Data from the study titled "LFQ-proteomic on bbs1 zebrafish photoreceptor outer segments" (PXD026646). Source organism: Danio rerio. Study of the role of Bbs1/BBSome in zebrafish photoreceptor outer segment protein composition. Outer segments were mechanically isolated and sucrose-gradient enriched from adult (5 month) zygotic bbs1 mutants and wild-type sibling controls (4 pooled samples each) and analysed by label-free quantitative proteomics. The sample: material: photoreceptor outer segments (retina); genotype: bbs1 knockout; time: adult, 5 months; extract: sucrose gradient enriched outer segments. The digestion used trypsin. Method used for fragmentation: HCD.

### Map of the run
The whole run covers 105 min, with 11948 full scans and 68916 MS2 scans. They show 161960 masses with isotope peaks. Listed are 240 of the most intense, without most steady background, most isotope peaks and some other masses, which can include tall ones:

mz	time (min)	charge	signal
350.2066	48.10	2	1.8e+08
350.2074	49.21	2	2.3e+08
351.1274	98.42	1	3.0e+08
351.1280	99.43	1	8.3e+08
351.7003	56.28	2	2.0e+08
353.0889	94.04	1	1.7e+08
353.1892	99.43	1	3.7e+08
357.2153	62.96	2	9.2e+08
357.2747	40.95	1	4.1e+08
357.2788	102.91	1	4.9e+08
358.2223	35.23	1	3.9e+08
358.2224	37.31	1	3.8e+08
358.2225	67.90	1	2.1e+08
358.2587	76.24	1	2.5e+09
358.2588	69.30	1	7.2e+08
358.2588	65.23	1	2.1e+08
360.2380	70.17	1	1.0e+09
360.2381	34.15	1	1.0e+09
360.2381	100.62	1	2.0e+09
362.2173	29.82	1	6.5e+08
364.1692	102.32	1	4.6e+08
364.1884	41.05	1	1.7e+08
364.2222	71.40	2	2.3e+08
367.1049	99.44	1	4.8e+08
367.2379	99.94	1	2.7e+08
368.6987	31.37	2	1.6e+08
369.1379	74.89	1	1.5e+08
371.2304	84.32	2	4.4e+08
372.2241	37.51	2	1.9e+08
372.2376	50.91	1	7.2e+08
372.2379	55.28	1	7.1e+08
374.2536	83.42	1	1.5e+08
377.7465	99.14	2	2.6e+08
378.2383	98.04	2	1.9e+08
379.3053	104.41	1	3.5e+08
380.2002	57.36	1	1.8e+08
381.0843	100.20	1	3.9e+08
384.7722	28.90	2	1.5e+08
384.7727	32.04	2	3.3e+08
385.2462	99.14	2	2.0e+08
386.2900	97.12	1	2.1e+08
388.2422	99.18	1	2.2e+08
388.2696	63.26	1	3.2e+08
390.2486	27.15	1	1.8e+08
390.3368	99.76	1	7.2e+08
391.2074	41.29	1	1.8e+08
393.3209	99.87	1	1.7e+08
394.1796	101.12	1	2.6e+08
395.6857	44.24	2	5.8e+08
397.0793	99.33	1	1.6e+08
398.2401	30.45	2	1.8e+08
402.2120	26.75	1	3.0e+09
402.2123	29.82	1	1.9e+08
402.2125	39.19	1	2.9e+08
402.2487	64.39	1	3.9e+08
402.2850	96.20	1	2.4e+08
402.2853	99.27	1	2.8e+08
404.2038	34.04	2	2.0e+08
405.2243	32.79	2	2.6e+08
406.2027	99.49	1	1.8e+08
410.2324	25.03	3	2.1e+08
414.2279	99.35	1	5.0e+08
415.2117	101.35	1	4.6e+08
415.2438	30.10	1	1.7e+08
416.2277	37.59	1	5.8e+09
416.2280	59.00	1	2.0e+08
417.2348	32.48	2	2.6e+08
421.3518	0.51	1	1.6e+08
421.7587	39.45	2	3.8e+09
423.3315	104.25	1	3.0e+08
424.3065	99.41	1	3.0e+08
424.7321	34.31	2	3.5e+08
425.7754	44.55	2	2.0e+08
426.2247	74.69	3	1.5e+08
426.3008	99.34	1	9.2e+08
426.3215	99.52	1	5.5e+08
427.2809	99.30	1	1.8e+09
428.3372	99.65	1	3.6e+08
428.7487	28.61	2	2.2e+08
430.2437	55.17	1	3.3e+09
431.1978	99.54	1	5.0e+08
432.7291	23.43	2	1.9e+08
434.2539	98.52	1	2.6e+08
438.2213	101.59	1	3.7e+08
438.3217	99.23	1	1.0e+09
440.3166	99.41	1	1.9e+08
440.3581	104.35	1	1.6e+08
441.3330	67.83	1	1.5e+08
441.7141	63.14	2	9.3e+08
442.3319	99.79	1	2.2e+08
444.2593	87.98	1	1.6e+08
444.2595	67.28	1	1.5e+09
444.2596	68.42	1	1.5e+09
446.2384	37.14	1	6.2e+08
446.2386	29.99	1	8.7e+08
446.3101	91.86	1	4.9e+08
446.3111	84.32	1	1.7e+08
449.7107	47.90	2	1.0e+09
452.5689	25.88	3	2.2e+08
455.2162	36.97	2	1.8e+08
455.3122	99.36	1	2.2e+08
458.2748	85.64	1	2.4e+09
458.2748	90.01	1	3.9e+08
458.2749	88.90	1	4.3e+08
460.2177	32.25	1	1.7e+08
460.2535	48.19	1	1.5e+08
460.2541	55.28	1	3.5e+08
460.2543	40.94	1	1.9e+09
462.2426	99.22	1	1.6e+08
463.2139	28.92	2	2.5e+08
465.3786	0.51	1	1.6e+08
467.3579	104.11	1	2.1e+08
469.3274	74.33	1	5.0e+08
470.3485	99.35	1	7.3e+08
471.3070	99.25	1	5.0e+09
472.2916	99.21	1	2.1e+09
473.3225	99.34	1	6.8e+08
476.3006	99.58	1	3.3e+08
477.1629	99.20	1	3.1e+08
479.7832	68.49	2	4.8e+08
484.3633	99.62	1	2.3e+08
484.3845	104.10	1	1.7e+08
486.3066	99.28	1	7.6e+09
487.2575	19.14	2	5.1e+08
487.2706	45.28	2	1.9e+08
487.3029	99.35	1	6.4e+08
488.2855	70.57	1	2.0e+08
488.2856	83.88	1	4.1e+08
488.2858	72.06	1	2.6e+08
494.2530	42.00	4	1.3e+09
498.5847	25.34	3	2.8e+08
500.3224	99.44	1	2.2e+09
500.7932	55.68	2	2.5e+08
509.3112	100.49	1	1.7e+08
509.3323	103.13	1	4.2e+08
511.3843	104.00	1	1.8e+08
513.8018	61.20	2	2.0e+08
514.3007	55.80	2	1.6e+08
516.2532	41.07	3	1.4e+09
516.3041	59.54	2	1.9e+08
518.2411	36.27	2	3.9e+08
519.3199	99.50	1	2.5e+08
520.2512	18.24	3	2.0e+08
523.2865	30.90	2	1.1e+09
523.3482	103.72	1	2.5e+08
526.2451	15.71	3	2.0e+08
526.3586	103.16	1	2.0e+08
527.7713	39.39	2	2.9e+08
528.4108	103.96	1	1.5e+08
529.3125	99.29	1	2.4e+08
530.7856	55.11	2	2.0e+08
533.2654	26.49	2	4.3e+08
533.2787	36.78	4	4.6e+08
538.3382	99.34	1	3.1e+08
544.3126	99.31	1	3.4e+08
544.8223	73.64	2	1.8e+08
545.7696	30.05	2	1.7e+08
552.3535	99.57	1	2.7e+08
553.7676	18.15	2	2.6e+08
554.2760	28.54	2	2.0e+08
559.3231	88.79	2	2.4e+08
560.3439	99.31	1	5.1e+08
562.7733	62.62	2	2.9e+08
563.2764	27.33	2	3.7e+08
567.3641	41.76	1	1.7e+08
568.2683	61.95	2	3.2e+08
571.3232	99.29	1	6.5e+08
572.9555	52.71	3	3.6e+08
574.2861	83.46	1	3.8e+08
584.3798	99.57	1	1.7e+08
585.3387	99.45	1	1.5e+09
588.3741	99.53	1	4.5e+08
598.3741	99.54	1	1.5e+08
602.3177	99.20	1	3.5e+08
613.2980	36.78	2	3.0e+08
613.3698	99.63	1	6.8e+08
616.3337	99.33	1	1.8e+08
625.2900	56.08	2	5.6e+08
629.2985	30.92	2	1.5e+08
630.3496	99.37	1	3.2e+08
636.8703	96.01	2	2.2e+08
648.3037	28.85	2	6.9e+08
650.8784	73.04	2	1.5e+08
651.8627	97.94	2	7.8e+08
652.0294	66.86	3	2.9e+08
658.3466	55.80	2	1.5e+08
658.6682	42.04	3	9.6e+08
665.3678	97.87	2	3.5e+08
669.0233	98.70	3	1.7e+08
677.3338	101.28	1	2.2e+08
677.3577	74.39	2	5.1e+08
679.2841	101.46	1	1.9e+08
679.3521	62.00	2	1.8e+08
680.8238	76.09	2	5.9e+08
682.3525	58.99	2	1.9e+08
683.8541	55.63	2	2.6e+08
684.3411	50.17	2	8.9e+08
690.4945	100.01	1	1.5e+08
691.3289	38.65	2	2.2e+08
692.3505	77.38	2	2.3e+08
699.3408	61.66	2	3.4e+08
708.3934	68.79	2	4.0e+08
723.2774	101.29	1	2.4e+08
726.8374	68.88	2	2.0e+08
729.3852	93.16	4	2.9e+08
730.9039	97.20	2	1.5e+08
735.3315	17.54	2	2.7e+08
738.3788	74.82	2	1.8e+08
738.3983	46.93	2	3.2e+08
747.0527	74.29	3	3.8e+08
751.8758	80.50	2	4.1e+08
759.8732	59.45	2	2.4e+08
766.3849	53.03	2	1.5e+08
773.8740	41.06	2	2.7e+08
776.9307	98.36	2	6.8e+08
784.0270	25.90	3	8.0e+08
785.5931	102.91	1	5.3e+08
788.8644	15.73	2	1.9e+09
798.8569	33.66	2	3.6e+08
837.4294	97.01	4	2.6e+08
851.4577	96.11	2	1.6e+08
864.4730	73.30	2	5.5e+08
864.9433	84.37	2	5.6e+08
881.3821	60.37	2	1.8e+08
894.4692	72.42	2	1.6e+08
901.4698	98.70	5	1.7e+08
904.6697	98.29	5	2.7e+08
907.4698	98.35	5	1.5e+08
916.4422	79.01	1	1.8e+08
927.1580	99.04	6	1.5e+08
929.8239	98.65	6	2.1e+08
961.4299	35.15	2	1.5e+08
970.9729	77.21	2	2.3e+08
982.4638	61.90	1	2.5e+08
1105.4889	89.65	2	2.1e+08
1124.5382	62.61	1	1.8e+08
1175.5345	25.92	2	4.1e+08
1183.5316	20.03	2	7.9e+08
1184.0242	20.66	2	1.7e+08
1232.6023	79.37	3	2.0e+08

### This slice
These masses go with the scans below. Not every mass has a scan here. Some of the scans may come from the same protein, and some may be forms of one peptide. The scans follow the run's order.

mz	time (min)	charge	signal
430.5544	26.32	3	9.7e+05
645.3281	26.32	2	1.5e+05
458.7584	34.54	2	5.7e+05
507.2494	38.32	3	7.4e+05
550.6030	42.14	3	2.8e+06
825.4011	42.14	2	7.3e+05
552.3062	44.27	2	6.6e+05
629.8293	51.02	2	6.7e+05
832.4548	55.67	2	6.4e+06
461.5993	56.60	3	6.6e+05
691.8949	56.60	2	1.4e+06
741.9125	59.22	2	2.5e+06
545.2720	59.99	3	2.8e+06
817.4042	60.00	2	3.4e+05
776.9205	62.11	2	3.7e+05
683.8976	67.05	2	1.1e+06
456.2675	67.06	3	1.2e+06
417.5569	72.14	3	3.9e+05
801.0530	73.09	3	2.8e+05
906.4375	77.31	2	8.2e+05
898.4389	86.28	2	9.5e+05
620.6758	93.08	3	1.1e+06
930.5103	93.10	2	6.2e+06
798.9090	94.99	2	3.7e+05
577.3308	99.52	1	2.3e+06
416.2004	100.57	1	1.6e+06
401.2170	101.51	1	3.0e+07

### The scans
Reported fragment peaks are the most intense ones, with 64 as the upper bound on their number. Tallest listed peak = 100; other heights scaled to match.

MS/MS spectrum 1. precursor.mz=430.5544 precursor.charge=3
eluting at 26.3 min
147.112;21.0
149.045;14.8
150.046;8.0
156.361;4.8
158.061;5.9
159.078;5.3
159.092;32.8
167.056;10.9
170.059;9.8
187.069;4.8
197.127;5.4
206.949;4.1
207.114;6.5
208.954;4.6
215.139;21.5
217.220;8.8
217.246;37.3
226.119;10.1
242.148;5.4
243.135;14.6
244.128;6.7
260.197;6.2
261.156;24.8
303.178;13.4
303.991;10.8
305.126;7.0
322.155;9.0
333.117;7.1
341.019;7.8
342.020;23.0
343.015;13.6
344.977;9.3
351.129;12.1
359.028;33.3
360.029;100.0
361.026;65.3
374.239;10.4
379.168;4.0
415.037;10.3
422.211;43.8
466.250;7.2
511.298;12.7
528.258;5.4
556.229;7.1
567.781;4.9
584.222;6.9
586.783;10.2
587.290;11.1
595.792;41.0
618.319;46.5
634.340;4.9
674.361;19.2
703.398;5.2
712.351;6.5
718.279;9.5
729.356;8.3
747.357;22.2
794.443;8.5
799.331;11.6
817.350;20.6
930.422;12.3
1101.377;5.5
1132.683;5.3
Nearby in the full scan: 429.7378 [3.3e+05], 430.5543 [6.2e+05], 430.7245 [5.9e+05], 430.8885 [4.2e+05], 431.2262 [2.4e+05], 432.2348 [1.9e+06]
Fragment annotation:
mz,ion
147.112,y1
261.156,y2
374.239,y3
794.443,y7
466.250,y8^2
595.792,y11^2
244.128,b3
817.350,b8
586.783,y11-18^2
587.290,y11-17^2
226.119,b3-18
799.331,b8-18
Peptide call: VGSDHGTYVINK - 0.99

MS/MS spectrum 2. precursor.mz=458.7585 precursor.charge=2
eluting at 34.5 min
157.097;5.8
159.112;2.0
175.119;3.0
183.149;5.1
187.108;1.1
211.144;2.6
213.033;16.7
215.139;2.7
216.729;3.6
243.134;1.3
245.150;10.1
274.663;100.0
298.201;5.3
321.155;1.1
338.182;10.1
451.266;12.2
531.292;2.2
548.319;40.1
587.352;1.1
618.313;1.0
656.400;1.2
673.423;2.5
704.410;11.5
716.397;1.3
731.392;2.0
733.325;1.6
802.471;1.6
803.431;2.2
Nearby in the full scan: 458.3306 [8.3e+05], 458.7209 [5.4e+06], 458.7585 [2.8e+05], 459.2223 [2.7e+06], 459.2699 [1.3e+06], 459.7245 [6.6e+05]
Fragment annotation:
mz,ion
175.119,y1
587.352,y5
716.397,y6
803.431,y7
Peptide call: LSEEIVAR - 0.90

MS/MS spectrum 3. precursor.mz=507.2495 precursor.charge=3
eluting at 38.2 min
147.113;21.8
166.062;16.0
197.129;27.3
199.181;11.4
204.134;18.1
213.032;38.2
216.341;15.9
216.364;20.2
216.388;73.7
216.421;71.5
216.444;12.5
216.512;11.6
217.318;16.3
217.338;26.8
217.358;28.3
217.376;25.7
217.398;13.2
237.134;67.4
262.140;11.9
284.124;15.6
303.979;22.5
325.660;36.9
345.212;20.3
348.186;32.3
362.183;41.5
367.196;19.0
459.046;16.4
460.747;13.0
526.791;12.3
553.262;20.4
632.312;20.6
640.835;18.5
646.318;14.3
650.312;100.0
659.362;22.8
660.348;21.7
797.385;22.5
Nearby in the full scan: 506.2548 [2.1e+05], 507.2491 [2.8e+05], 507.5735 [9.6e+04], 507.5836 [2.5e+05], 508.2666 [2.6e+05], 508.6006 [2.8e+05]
Fragment annotation:
mz,ion
147.113,y1
204.134,y2
367.196,y3
553.262,y5
650.312,y6
325.660,y6^2
797.385,y7
237.134,b2
362.183,b6^2
632.312,y6-18
284.124,internal PGE
Peptide call: VHVYSHFPGEYGK - 0.90

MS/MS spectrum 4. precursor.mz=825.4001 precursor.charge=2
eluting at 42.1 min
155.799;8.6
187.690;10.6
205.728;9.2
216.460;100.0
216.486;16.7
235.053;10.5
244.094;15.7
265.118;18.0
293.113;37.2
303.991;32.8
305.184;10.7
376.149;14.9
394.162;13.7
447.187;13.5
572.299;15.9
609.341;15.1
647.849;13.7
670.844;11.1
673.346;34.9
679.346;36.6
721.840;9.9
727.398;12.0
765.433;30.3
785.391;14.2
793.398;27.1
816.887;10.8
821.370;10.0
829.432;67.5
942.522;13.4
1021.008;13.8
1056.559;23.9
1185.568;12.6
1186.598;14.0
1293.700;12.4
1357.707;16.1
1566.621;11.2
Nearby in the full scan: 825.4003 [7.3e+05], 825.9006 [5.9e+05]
Fragment annotation:
mz,ion
572.299,y4
673.346,y5
829.432,y7
942.522,y8
1056.559,y9
1357.707,y12
679.346,y12^2
293.113,b2
394.162,b3
821.370,b7
765.433,y7-64
1293.700,y12-64
670.844,y12-17^2
376.149,b3-18
447.187,b4-18
265.118,a2
793.398,precursor-64^2
816.887,precursor-17^2
244.094,internal EN
Peptide call: YETAENLGVTHM[+15.9949]LR - 0.99

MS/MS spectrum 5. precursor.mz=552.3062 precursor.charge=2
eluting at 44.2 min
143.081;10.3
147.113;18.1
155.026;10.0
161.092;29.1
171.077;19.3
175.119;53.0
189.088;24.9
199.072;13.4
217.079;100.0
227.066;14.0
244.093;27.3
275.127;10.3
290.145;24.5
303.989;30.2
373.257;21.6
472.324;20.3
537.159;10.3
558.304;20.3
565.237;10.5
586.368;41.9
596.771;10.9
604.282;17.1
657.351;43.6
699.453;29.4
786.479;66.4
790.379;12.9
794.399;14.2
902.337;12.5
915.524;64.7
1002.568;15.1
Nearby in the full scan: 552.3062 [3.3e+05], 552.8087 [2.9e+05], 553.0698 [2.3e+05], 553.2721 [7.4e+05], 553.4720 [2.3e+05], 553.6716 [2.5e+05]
Fragment annotation:
mz,ion
175.119,y1
373.257,y3
472.324,y4
586.368,y5
699.453,y6
786.479,y7
915.524,y8
1002.568,y9
189.088,b2
171.077,b2-18
161.092,a2
Peptide call: TSESLNVVVR - 0.99

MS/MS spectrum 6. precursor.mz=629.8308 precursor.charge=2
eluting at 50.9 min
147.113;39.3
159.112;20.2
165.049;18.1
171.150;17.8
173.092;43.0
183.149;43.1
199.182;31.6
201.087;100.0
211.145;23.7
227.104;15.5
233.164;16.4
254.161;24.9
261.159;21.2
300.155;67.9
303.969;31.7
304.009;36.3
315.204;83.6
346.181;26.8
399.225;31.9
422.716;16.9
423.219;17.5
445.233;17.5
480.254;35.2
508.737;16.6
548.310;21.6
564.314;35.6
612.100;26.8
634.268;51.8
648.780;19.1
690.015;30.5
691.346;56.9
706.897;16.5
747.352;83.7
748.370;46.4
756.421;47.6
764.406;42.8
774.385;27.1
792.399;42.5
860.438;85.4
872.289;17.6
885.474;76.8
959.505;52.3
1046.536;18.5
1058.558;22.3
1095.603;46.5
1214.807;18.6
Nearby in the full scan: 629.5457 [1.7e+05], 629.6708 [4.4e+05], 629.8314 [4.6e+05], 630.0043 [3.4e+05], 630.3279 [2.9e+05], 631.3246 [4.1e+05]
Fragment annotation:
mz,ion
147.113,y1
634.268,y6
747.352,y7
860.438,y8
959.505,y9
480.254,y9^2
201.087,b2
300.155,b3
399.225,b4
173.092,a2
Peptide call: AEVVLIEDGEGK - 0.98

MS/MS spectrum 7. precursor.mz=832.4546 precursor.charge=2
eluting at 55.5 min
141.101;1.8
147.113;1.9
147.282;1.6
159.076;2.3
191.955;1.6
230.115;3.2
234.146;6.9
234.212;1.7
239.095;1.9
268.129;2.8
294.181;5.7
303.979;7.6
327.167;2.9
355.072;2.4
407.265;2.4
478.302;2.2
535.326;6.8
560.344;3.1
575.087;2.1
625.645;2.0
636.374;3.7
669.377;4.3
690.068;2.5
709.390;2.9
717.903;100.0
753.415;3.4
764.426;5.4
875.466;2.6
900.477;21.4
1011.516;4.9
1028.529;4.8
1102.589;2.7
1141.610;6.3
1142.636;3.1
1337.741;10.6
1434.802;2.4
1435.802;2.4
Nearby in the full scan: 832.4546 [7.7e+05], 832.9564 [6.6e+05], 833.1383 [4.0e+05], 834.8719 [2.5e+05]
Fragment annotation:
mz,ion
147.113,y1
234.146,y2
560.344,y5
900.477,y8
1028.529,y9
1141.610,y10
1337.741,y12
669.377,y12^2
1434.802,y13
717.903,y13^2
753.415,y14^2
159.076,b2
230.115,b3
327.167,b4
636.374,b7
764.426,b8
1011.516,y9-17
709.390,y13-17^2
294.181,internal PPV
407.265,internal PPVL
535.326,internal PPVLQ
1435.802,y13 iso1
Peptide call: SAAPPVLQPQDVQVSK - 0.99

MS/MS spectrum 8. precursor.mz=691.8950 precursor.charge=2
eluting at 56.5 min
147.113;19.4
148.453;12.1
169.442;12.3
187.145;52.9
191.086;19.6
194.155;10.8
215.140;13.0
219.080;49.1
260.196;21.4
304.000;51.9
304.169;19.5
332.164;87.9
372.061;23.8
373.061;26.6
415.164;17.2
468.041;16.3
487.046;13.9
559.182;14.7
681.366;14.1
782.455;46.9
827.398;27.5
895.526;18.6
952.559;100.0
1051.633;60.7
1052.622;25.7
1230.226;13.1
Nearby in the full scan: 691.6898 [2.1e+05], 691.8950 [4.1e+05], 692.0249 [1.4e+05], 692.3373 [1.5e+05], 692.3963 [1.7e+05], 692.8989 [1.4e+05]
Fragment annotation:
mz,ion
147.113,y1
260.196,y2
782.455,y8
895.526,y9
952.559,y10
1051.633,y11
219.080,b2
332.164,b3
191.086,a2
304.169,a3
Peptide call: M[+15.9949]ALVGLGVSHAALK - 0.99

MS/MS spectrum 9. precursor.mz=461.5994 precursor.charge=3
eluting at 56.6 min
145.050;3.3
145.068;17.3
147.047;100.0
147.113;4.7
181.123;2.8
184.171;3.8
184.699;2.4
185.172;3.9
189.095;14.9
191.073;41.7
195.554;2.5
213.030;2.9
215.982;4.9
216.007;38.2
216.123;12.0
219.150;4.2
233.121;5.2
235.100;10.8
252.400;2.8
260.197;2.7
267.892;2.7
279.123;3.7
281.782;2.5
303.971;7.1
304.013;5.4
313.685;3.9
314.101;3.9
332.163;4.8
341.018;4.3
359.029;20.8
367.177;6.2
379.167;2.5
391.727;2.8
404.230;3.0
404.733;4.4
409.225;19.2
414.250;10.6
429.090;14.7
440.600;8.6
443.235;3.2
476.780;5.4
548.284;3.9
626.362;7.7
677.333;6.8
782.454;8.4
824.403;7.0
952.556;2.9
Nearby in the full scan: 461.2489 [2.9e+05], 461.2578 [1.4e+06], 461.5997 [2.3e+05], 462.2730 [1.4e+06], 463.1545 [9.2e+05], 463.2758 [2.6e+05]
Same neutral mass as scan 8, at another charge and at about the same time. The peaks in common include scan 8's b3, y1, y2, y8 and y10.
Fragment annotation:
mz,ion
147.113,y1
260.197,y2
626.362,y6
313.685,y6^2
782.454,y8
391.727,y8^2
952.556,y10
476.780,y10^2
332.163,b3
Peptide call: M[+15.9949]ALVGLGVSHAALK - 0.90

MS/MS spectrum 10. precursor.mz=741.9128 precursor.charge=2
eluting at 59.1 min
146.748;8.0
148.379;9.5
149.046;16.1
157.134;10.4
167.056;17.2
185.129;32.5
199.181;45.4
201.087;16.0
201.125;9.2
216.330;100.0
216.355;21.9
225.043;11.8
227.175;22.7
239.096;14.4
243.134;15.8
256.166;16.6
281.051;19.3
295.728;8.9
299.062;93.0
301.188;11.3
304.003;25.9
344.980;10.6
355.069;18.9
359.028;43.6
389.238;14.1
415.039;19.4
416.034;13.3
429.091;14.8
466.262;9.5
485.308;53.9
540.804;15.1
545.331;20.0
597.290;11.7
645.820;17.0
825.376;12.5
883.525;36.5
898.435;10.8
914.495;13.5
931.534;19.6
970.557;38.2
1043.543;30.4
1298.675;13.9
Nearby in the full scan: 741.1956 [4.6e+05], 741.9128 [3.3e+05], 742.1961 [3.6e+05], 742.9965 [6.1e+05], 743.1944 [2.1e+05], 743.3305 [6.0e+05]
Fragment annotation:
mz,ion
389.238,y3
545.331,y5
883.525,y8
970.557,y9
185.129,b2
256.166,b3
540.804,y10-18^2
157.134,a2
Peptide call: ALAEQSPQIGVLEK - 0.90

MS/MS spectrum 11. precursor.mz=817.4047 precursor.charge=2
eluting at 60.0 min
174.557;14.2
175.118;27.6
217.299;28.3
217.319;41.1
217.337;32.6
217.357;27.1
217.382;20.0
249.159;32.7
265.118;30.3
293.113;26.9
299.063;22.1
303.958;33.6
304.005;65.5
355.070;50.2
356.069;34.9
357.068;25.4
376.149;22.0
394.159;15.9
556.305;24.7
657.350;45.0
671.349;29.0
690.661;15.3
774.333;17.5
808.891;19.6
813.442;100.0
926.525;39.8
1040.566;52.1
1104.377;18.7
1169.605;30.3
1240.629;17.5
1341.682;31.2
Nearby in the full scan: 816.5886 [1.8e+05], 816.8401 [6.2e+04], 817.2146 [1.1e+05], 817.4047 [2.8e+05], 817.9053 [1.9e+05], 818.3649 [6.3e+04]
Compared with scan 4, the neutral mass is about 15.99 Da lighter. The peaks in common include scan 4's b2 and b3. Moved by the same mass: scan 4's y4 to 556.305, y5 to 657.350, y7 to 813.442, y8 to 926.525, y9 to 1040.566.
Fragment annotation:
mz,ion
175.118,y1
556.305,y4
657.350,y5
813.442,y7
926.525,y8
1040.566,y9
1169.605,y10
1240.629,y11
1341.682,y12
671.349,y12^2
293.113,b2
394.159,b3
376.149,b3-18
265.118,a2
808.891,precursor-17^2
Peptide call: YETAENLGVTHMLR - 0.99

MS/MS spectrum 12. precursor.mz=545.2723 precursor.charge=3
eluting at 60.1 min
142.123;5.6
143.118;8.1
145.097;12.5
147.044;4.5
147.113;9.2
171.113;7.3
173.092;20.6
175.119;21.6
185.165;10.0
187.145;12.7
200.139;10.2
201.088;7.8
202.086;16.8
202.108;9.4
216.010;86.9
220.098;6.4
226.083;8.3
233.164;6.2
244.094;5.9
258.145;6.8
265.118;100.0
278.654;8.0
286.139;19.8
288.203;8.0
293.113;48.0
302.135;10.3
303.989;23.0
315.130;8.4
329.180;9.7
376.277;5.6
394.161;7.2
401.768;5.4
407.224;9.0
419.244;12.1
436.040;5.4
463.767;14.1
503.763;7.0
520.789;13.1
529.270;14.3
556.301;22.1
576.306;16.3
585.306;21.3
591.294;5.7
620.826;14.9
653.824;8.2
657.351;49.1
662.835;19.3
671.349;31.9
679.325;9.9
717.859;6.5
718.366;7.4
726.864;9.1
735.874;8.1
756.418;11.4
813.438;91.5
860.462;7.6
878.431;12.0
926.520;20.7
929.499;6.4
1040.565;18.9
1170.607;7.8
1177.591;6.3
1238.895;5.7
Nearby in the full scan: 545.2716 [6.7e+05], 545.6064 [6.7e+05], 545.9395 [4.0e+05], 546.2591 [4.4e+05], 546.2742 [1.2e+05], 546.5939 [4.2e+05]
Same neutral mass as scan 11, at another charge and at about the same time. Shared peaks include scan 11's b3, y1, y4, y5, y7, y8, y9 and y12^2.
Fragment annotation:
mz,ion
175.119,y1
288.203,y2
419.244,y3
556.301,y4
278.654,y4^2
657.351,y5
329.180,y5^2
756.418,y6
813.438,y7
407.224,y7^2
926.520,y8
463.767,y8^2
1040.565,y9
520.789,y9^2
585.306,y10^2
620.826,y11^2
671.349,y12^2
735.874,y13^2
293.113,b2
394.161,b3
576.306,y10-18^2
662.835,y12-17^2
726.864,y13-18^2
265.118,a2
143.118,internal LG-28
145.097,internal TA-28
171.113,internal LG
173.092,internal TA
201.088,internal AE
226.083,internal EN-18
244.094,internal EN
258.145,internal GVT
302.135,internal ETA
315.130,internal AEN
Peptide call: YETAENLGVTHMLR - 0.99

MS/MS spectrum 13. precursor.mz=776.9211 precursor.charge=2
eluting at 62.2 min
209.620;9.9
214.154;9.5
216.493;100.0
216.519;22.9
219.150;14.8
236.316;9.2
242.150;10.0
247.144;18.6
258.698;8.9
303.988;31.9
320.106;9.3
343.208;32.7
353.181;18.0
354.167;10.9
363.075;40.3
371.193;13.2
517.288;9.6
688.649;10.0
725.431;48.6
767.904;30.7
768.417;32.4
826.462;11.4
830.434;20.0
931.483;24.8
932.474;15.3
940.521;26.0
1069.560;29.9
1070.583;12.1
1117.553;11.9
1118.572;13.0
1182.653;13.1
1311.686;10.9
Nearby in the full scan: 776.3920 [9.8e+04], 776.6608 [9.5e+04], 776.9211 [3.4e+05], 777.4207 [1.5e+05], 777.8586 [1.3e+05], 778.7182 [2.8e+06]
Fragment annotation:
mz,ion
343.208,y3
725.431,y7
940.521,y9
1069.560,y10
1182.653,y11
1311.686,y12
242.150,b2
371.193,b3
353.181,b3-18
354.167,b3-17
214.154,a2
768.417,precursor-17^2
Peptide call: QLEIENTPVSVPAR - 0.99

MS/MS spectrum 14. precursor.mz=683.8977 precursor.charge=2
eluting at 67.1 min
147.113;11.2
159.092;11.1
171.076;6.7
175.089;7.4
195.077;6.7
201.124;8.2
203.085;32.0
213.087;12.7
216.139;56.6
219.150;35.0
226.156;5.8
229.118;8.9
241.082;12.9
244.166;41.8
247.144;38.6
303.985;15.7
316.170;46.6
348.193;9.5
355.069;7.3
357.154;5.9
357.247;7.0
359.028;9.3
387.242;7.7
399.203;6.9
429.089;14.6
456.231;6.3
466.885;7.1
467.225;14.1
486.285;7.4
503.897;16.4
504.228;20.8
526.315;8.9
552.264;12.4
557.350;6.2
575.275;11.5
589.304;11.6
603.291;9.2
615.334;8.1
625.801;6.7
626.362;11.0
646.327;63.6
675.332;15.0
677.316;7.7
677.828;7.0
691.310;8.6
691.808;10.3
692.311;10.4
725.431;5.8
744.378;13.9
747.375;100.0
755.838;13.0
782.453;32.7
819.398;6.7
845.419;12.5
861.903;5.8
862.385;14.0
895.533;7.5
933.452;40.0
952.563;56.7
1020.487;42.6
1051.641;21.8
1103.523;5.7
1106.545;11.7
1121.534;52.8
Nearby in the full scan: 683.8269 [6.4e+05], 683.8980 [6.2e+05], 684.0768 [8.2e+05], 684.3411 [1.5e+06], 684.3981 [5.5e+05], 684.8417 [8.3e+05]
Relative to scan 8, the neutral mass is about 15.99 Da lighter. Recurring here: scan 8's y1, y8, y9, y10 and y11. Shifted by that mass: that scan's b2 to 203.085, b3 to 316.170.
Fragment annotation:
mz,ion
147.113,y1
626.362,y6
725.431,y7
782.453,y8
895.533,y9
952.563,y10
1051.641,y11
526.315,y11^2
203.085,b2
316.170,b3
175.089,a2
Peptide call: MALVGLGVSHAALK - 0.99
Probably mixed in: VFTSWTGGGAAASR, 2+, precursor 684.34. Ions: b2 247.144, b3 348.193, y7 589.304, y8 646.327, y9 747.375, y10 933.452, y11 1020.487, y12 1121.534

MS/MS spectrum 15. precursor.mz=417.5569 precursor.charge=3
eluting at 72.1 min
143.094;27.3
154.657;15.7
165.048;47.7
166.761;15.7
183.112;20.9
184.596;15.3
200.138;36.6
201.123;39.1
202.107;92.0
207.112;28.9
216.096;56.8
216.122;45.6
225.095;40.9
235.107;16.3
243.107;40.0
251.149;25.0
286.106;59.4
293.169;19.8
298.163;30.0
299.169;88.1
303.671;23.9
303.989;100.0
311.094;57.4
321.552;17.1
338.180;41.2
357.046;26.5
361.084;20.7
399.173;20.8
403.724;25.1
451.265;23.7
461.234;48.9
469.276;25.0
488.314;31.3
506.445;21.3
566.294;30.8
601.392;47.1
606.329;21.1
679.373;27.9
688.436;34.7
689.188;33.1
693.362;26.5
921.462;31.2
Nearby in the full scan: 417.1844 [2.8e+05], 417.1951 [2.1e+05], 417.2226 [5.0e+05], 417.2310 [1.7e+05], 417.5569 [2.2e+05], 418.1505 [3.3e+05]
Fragment annotation:
mz,ion
243.107,y2
469.276,y4
606.329,y5
303.671,y5^2
693.362,y6
403.724,y7^2
921.462,y8
461.234,y8^2
216.096,b2
225.095,y2-18
338.180,y3-18
451.265,y4-18
566.294,y10-17^2
Peptide call: TNIDLSHLIHS at M+1 - 0.99

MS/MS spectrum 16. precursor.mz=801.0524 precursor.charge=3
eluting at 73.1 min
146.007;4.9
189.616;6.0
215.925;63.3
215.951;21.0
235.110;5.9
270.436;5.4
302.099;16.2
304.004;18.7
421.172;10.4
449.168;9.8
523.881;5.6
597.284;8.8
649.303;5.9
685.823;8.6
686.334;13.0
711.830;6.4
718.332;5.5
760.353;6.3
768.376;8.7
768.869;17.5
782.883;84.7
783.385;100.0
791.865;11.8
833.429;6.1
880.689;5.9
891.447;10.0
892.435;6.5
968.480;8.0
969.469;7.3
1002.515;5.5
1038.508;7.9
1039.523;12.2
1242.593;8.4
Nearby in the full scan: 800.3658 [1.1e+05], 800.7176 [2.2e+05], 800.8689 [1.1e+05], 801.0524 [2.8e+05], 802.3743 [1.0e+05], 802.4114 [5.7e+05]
Fragment annotation:
mz,ion
968.480,y9
685.823,y13^2
782.883,y15^2
302.099,b3
449.168,b4
421.172,a4
597.284,internal PPLSSD
783.385,y15^2 iso1
Peptide call: ADDFISSVPPLSSDPVNEAHSSK at M+2 - 0.60

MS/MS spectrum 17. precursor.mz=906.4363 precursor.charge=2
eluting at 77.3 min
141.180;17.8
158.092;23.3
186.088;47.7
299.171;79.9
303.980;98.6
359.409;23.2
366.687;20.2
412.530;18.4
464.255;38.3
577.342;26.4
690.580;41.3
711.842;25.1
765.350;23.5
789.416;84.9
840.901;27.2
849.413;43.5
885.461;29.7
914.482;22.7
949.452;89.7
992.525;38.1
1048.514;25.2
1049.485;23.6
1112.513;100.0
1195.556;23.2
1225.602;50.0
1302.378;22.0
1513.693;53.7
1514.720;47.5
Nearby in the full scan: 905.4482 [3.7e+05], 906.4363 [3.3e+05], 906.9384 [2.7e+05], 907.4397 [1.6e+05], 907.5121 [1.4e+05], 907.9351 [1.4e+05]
Fragment annotation:
mz,ion
464.255,y4
577.342,y5
789.416,y7
949.452,y8
1112.513,y9
1225.602,y10
1513.693,y13
849.413,y15^2
186.088,b2
299.171,b3
1048.514,y9-64
840.901,y15-17^2
158.092,a2
Peptide call: NALSNSLYC[+57.0215]PDIM[+15.9949]LGK - 0.99

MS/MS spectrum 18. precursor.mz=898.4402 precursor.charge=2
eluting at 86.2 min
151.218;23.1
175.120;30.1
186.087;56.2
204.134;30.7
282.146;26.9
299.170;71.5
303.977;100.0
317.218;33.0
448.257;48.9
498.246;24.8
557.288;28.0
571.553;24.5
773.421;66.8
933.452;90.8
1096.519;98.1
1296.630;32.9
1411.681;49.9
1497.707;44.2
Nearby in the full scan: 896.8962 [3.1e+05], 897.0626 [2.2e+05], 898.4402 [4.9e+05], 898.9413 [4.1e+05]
Compared with scan 17, the neutral mass is about 15.99 Da lighter. Recurring here: scan 17's b2 and b3. Shifted by that mass: that scan's y4 to 448.257, y7 to 773.421, y8 to 933.452, y9 to 1096.519, y13 to 1497.707.
Fragment annotation:
mz,ion
204.134,y2
317.218,y3
448.257,y4
773.421,y7
933.452,y8
1096.519,y9
1296.630,y11
1497.707,y13
186.087,b2
299.170,b3
282.146,b3-17
Peptide call: NALSNSLYC[+57.0215]PDIMLGK - 0.99

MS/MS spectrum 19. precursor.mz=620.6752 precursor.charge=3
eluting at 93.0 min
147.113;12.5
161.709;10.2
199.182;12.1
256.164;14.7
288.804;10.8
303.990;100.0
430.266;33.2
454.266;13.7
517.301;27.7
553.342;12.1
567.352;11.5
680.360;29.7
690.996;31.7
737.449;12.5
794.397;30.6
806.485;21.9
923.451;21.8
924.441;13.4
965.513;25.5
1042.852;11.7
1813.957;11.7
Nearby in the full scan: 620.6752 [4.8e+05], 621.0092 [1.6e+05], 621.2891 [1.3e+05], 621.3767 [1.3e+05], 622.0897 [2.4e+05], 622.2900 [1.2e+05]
Fragment annotation:
mz,ion
147.113,y1
430.266,y4
517.301,y5
680.360,y6
794.397,y7
923.451,y8
567.352,b6
737.449,b8
806.485,b9-18
454.266,internal PSGLV
Peptide call: LPSGLVVASLENYSPVSK - 0.90

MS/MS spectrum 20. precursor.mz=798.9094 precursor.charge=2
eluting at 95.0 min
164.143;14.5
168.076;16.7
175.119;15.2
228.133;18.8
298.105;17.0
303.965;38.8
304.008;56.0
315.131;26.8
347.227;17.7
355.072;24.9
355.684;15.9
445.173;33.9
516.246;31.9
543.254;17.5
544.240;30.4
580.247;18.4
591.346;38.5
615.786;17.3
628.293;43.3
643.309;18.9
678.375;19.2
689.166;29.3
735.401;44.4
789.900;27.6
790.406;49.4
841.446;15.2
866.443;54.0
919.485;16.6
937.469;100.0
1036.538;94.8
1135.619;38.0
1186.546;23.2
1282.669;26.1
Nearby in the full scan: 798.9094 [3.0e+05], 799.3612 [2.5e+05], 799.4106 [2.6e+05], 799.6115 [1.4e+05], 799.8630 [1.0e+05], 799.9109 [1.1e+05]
Fragment annotation:
mz,ion
347.227,y3
591.346,y5
678.375,y6
735.401,y7
866.443,y8
937.469,y9
1036.538,y10
1135.619,y11
1282.669,y12
315.131,b3
919.485,y9-18
168.076,b2-18
298.105,b3-17
445.173,b4-17
543.254,b5-18
544.240,b5-17
643.309,b6-17
789.900,precursor-18^2
790.406,precursor-17^2
Peptide call: QGEFVVAMGSPFSLK - 0.99

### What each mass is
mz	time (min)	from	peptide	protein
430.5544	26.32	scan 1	VGSDHGTYVINK	fxn
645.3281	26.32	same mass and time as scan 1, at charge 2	VGSDHGTYVINK	fxn
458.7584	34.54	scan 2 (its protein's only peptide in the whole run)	LSEEIVAR	Small membrane A-kinase anchor protein (P0C8S0) (rests on one peptide)
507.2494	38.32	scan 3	VHVYSHFPGEYGK	-
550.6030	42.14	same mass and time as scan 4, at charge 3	YETAENLGVTHM[+15.9949]LR	uqcrc2a
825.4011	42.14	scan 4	YETAENLGVTHM[+15.9949]LR	uqcrc2a
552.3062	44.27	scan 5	TSESLNVVVR	Uncharacterized protein isoform X1 (A0AC58GZW3)
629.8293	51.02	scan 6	AEVVLIEDGEGK	palm1a
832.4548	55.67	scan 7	SAAPPVLQPQDVQVSK	uqcrc2a
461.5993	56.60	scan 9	M[+15.9949]ALVGLGVSHAALK	uqcrc2a
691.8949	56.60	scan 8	M[+15.9949]ALVGLGVSHAALK	uqcrc2a
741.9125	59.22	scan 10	ALAEQSPQIGVLEK	uqcrc2a
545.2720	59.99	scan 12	YETAENLGVTHMLR	uqcrc2a
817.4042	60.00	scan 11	YETAENLGVTHMLR	uqcrc2a
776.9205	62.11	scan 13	QLEIENTPVSVPAR	epb41l5
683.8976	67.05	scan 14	MALVGLGVSHAALK	uqcrc2a
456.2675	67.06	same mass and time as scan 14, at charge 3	MALVGLGVSHAALK	uqcrc2a
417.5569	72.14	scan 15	TNIDLSHLIHS at M+1	fxn
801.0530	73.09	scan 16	ADDFISSVPPLSSDPVNEAHSSK at M+2 (uncertain)	epb41l5, if the peptide is right
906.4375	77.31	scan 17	NALSNSLYC[+57.0215]PDIM[+15.9949]LGK	uqcrc2a
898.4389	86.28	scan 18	NALSNSLYC[+57.0215]PDIMLGK	uqcrc2a
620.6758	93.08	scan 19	LPSGLVVASLENYSPVSK	uqcrc2a
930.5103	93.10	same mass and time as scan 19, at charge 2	LPSGLVVASLENYSPVSK	uqcrc2a
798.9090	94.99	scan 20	QGEFVVAMGSPFSLK	Uncharacterized protein isoform X1 (A0AC58GZW3)
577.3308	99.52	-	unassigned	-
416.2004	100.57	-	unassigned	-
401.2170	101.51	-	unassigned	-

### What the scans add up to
- Scans 1 and 15: 2 peptides of Frataxin, mitochondrial (fxn, A0A8M1NC77). These scans cover residues 130-141 and 190-200 of its 200 residues.
- Scans 4, 7, 8, 9, 10, 11, 12, 14, 17, 18 and 19: 6 peptides of Ubiquinol-cytochrome c reductase core protein 2a (uqcrc2a, F1QJE0). These scans cover residues 34-67, 78-91, 170-183, 191-206 and 225-238 of its 460 residues.
- Scans 5 and 20: 2 peptides of Uncharacterized protein isoform X1 (LOC100149563, A0AC58GZW3). These scans cover residues 230-244 and 444-453 of its 469 residues.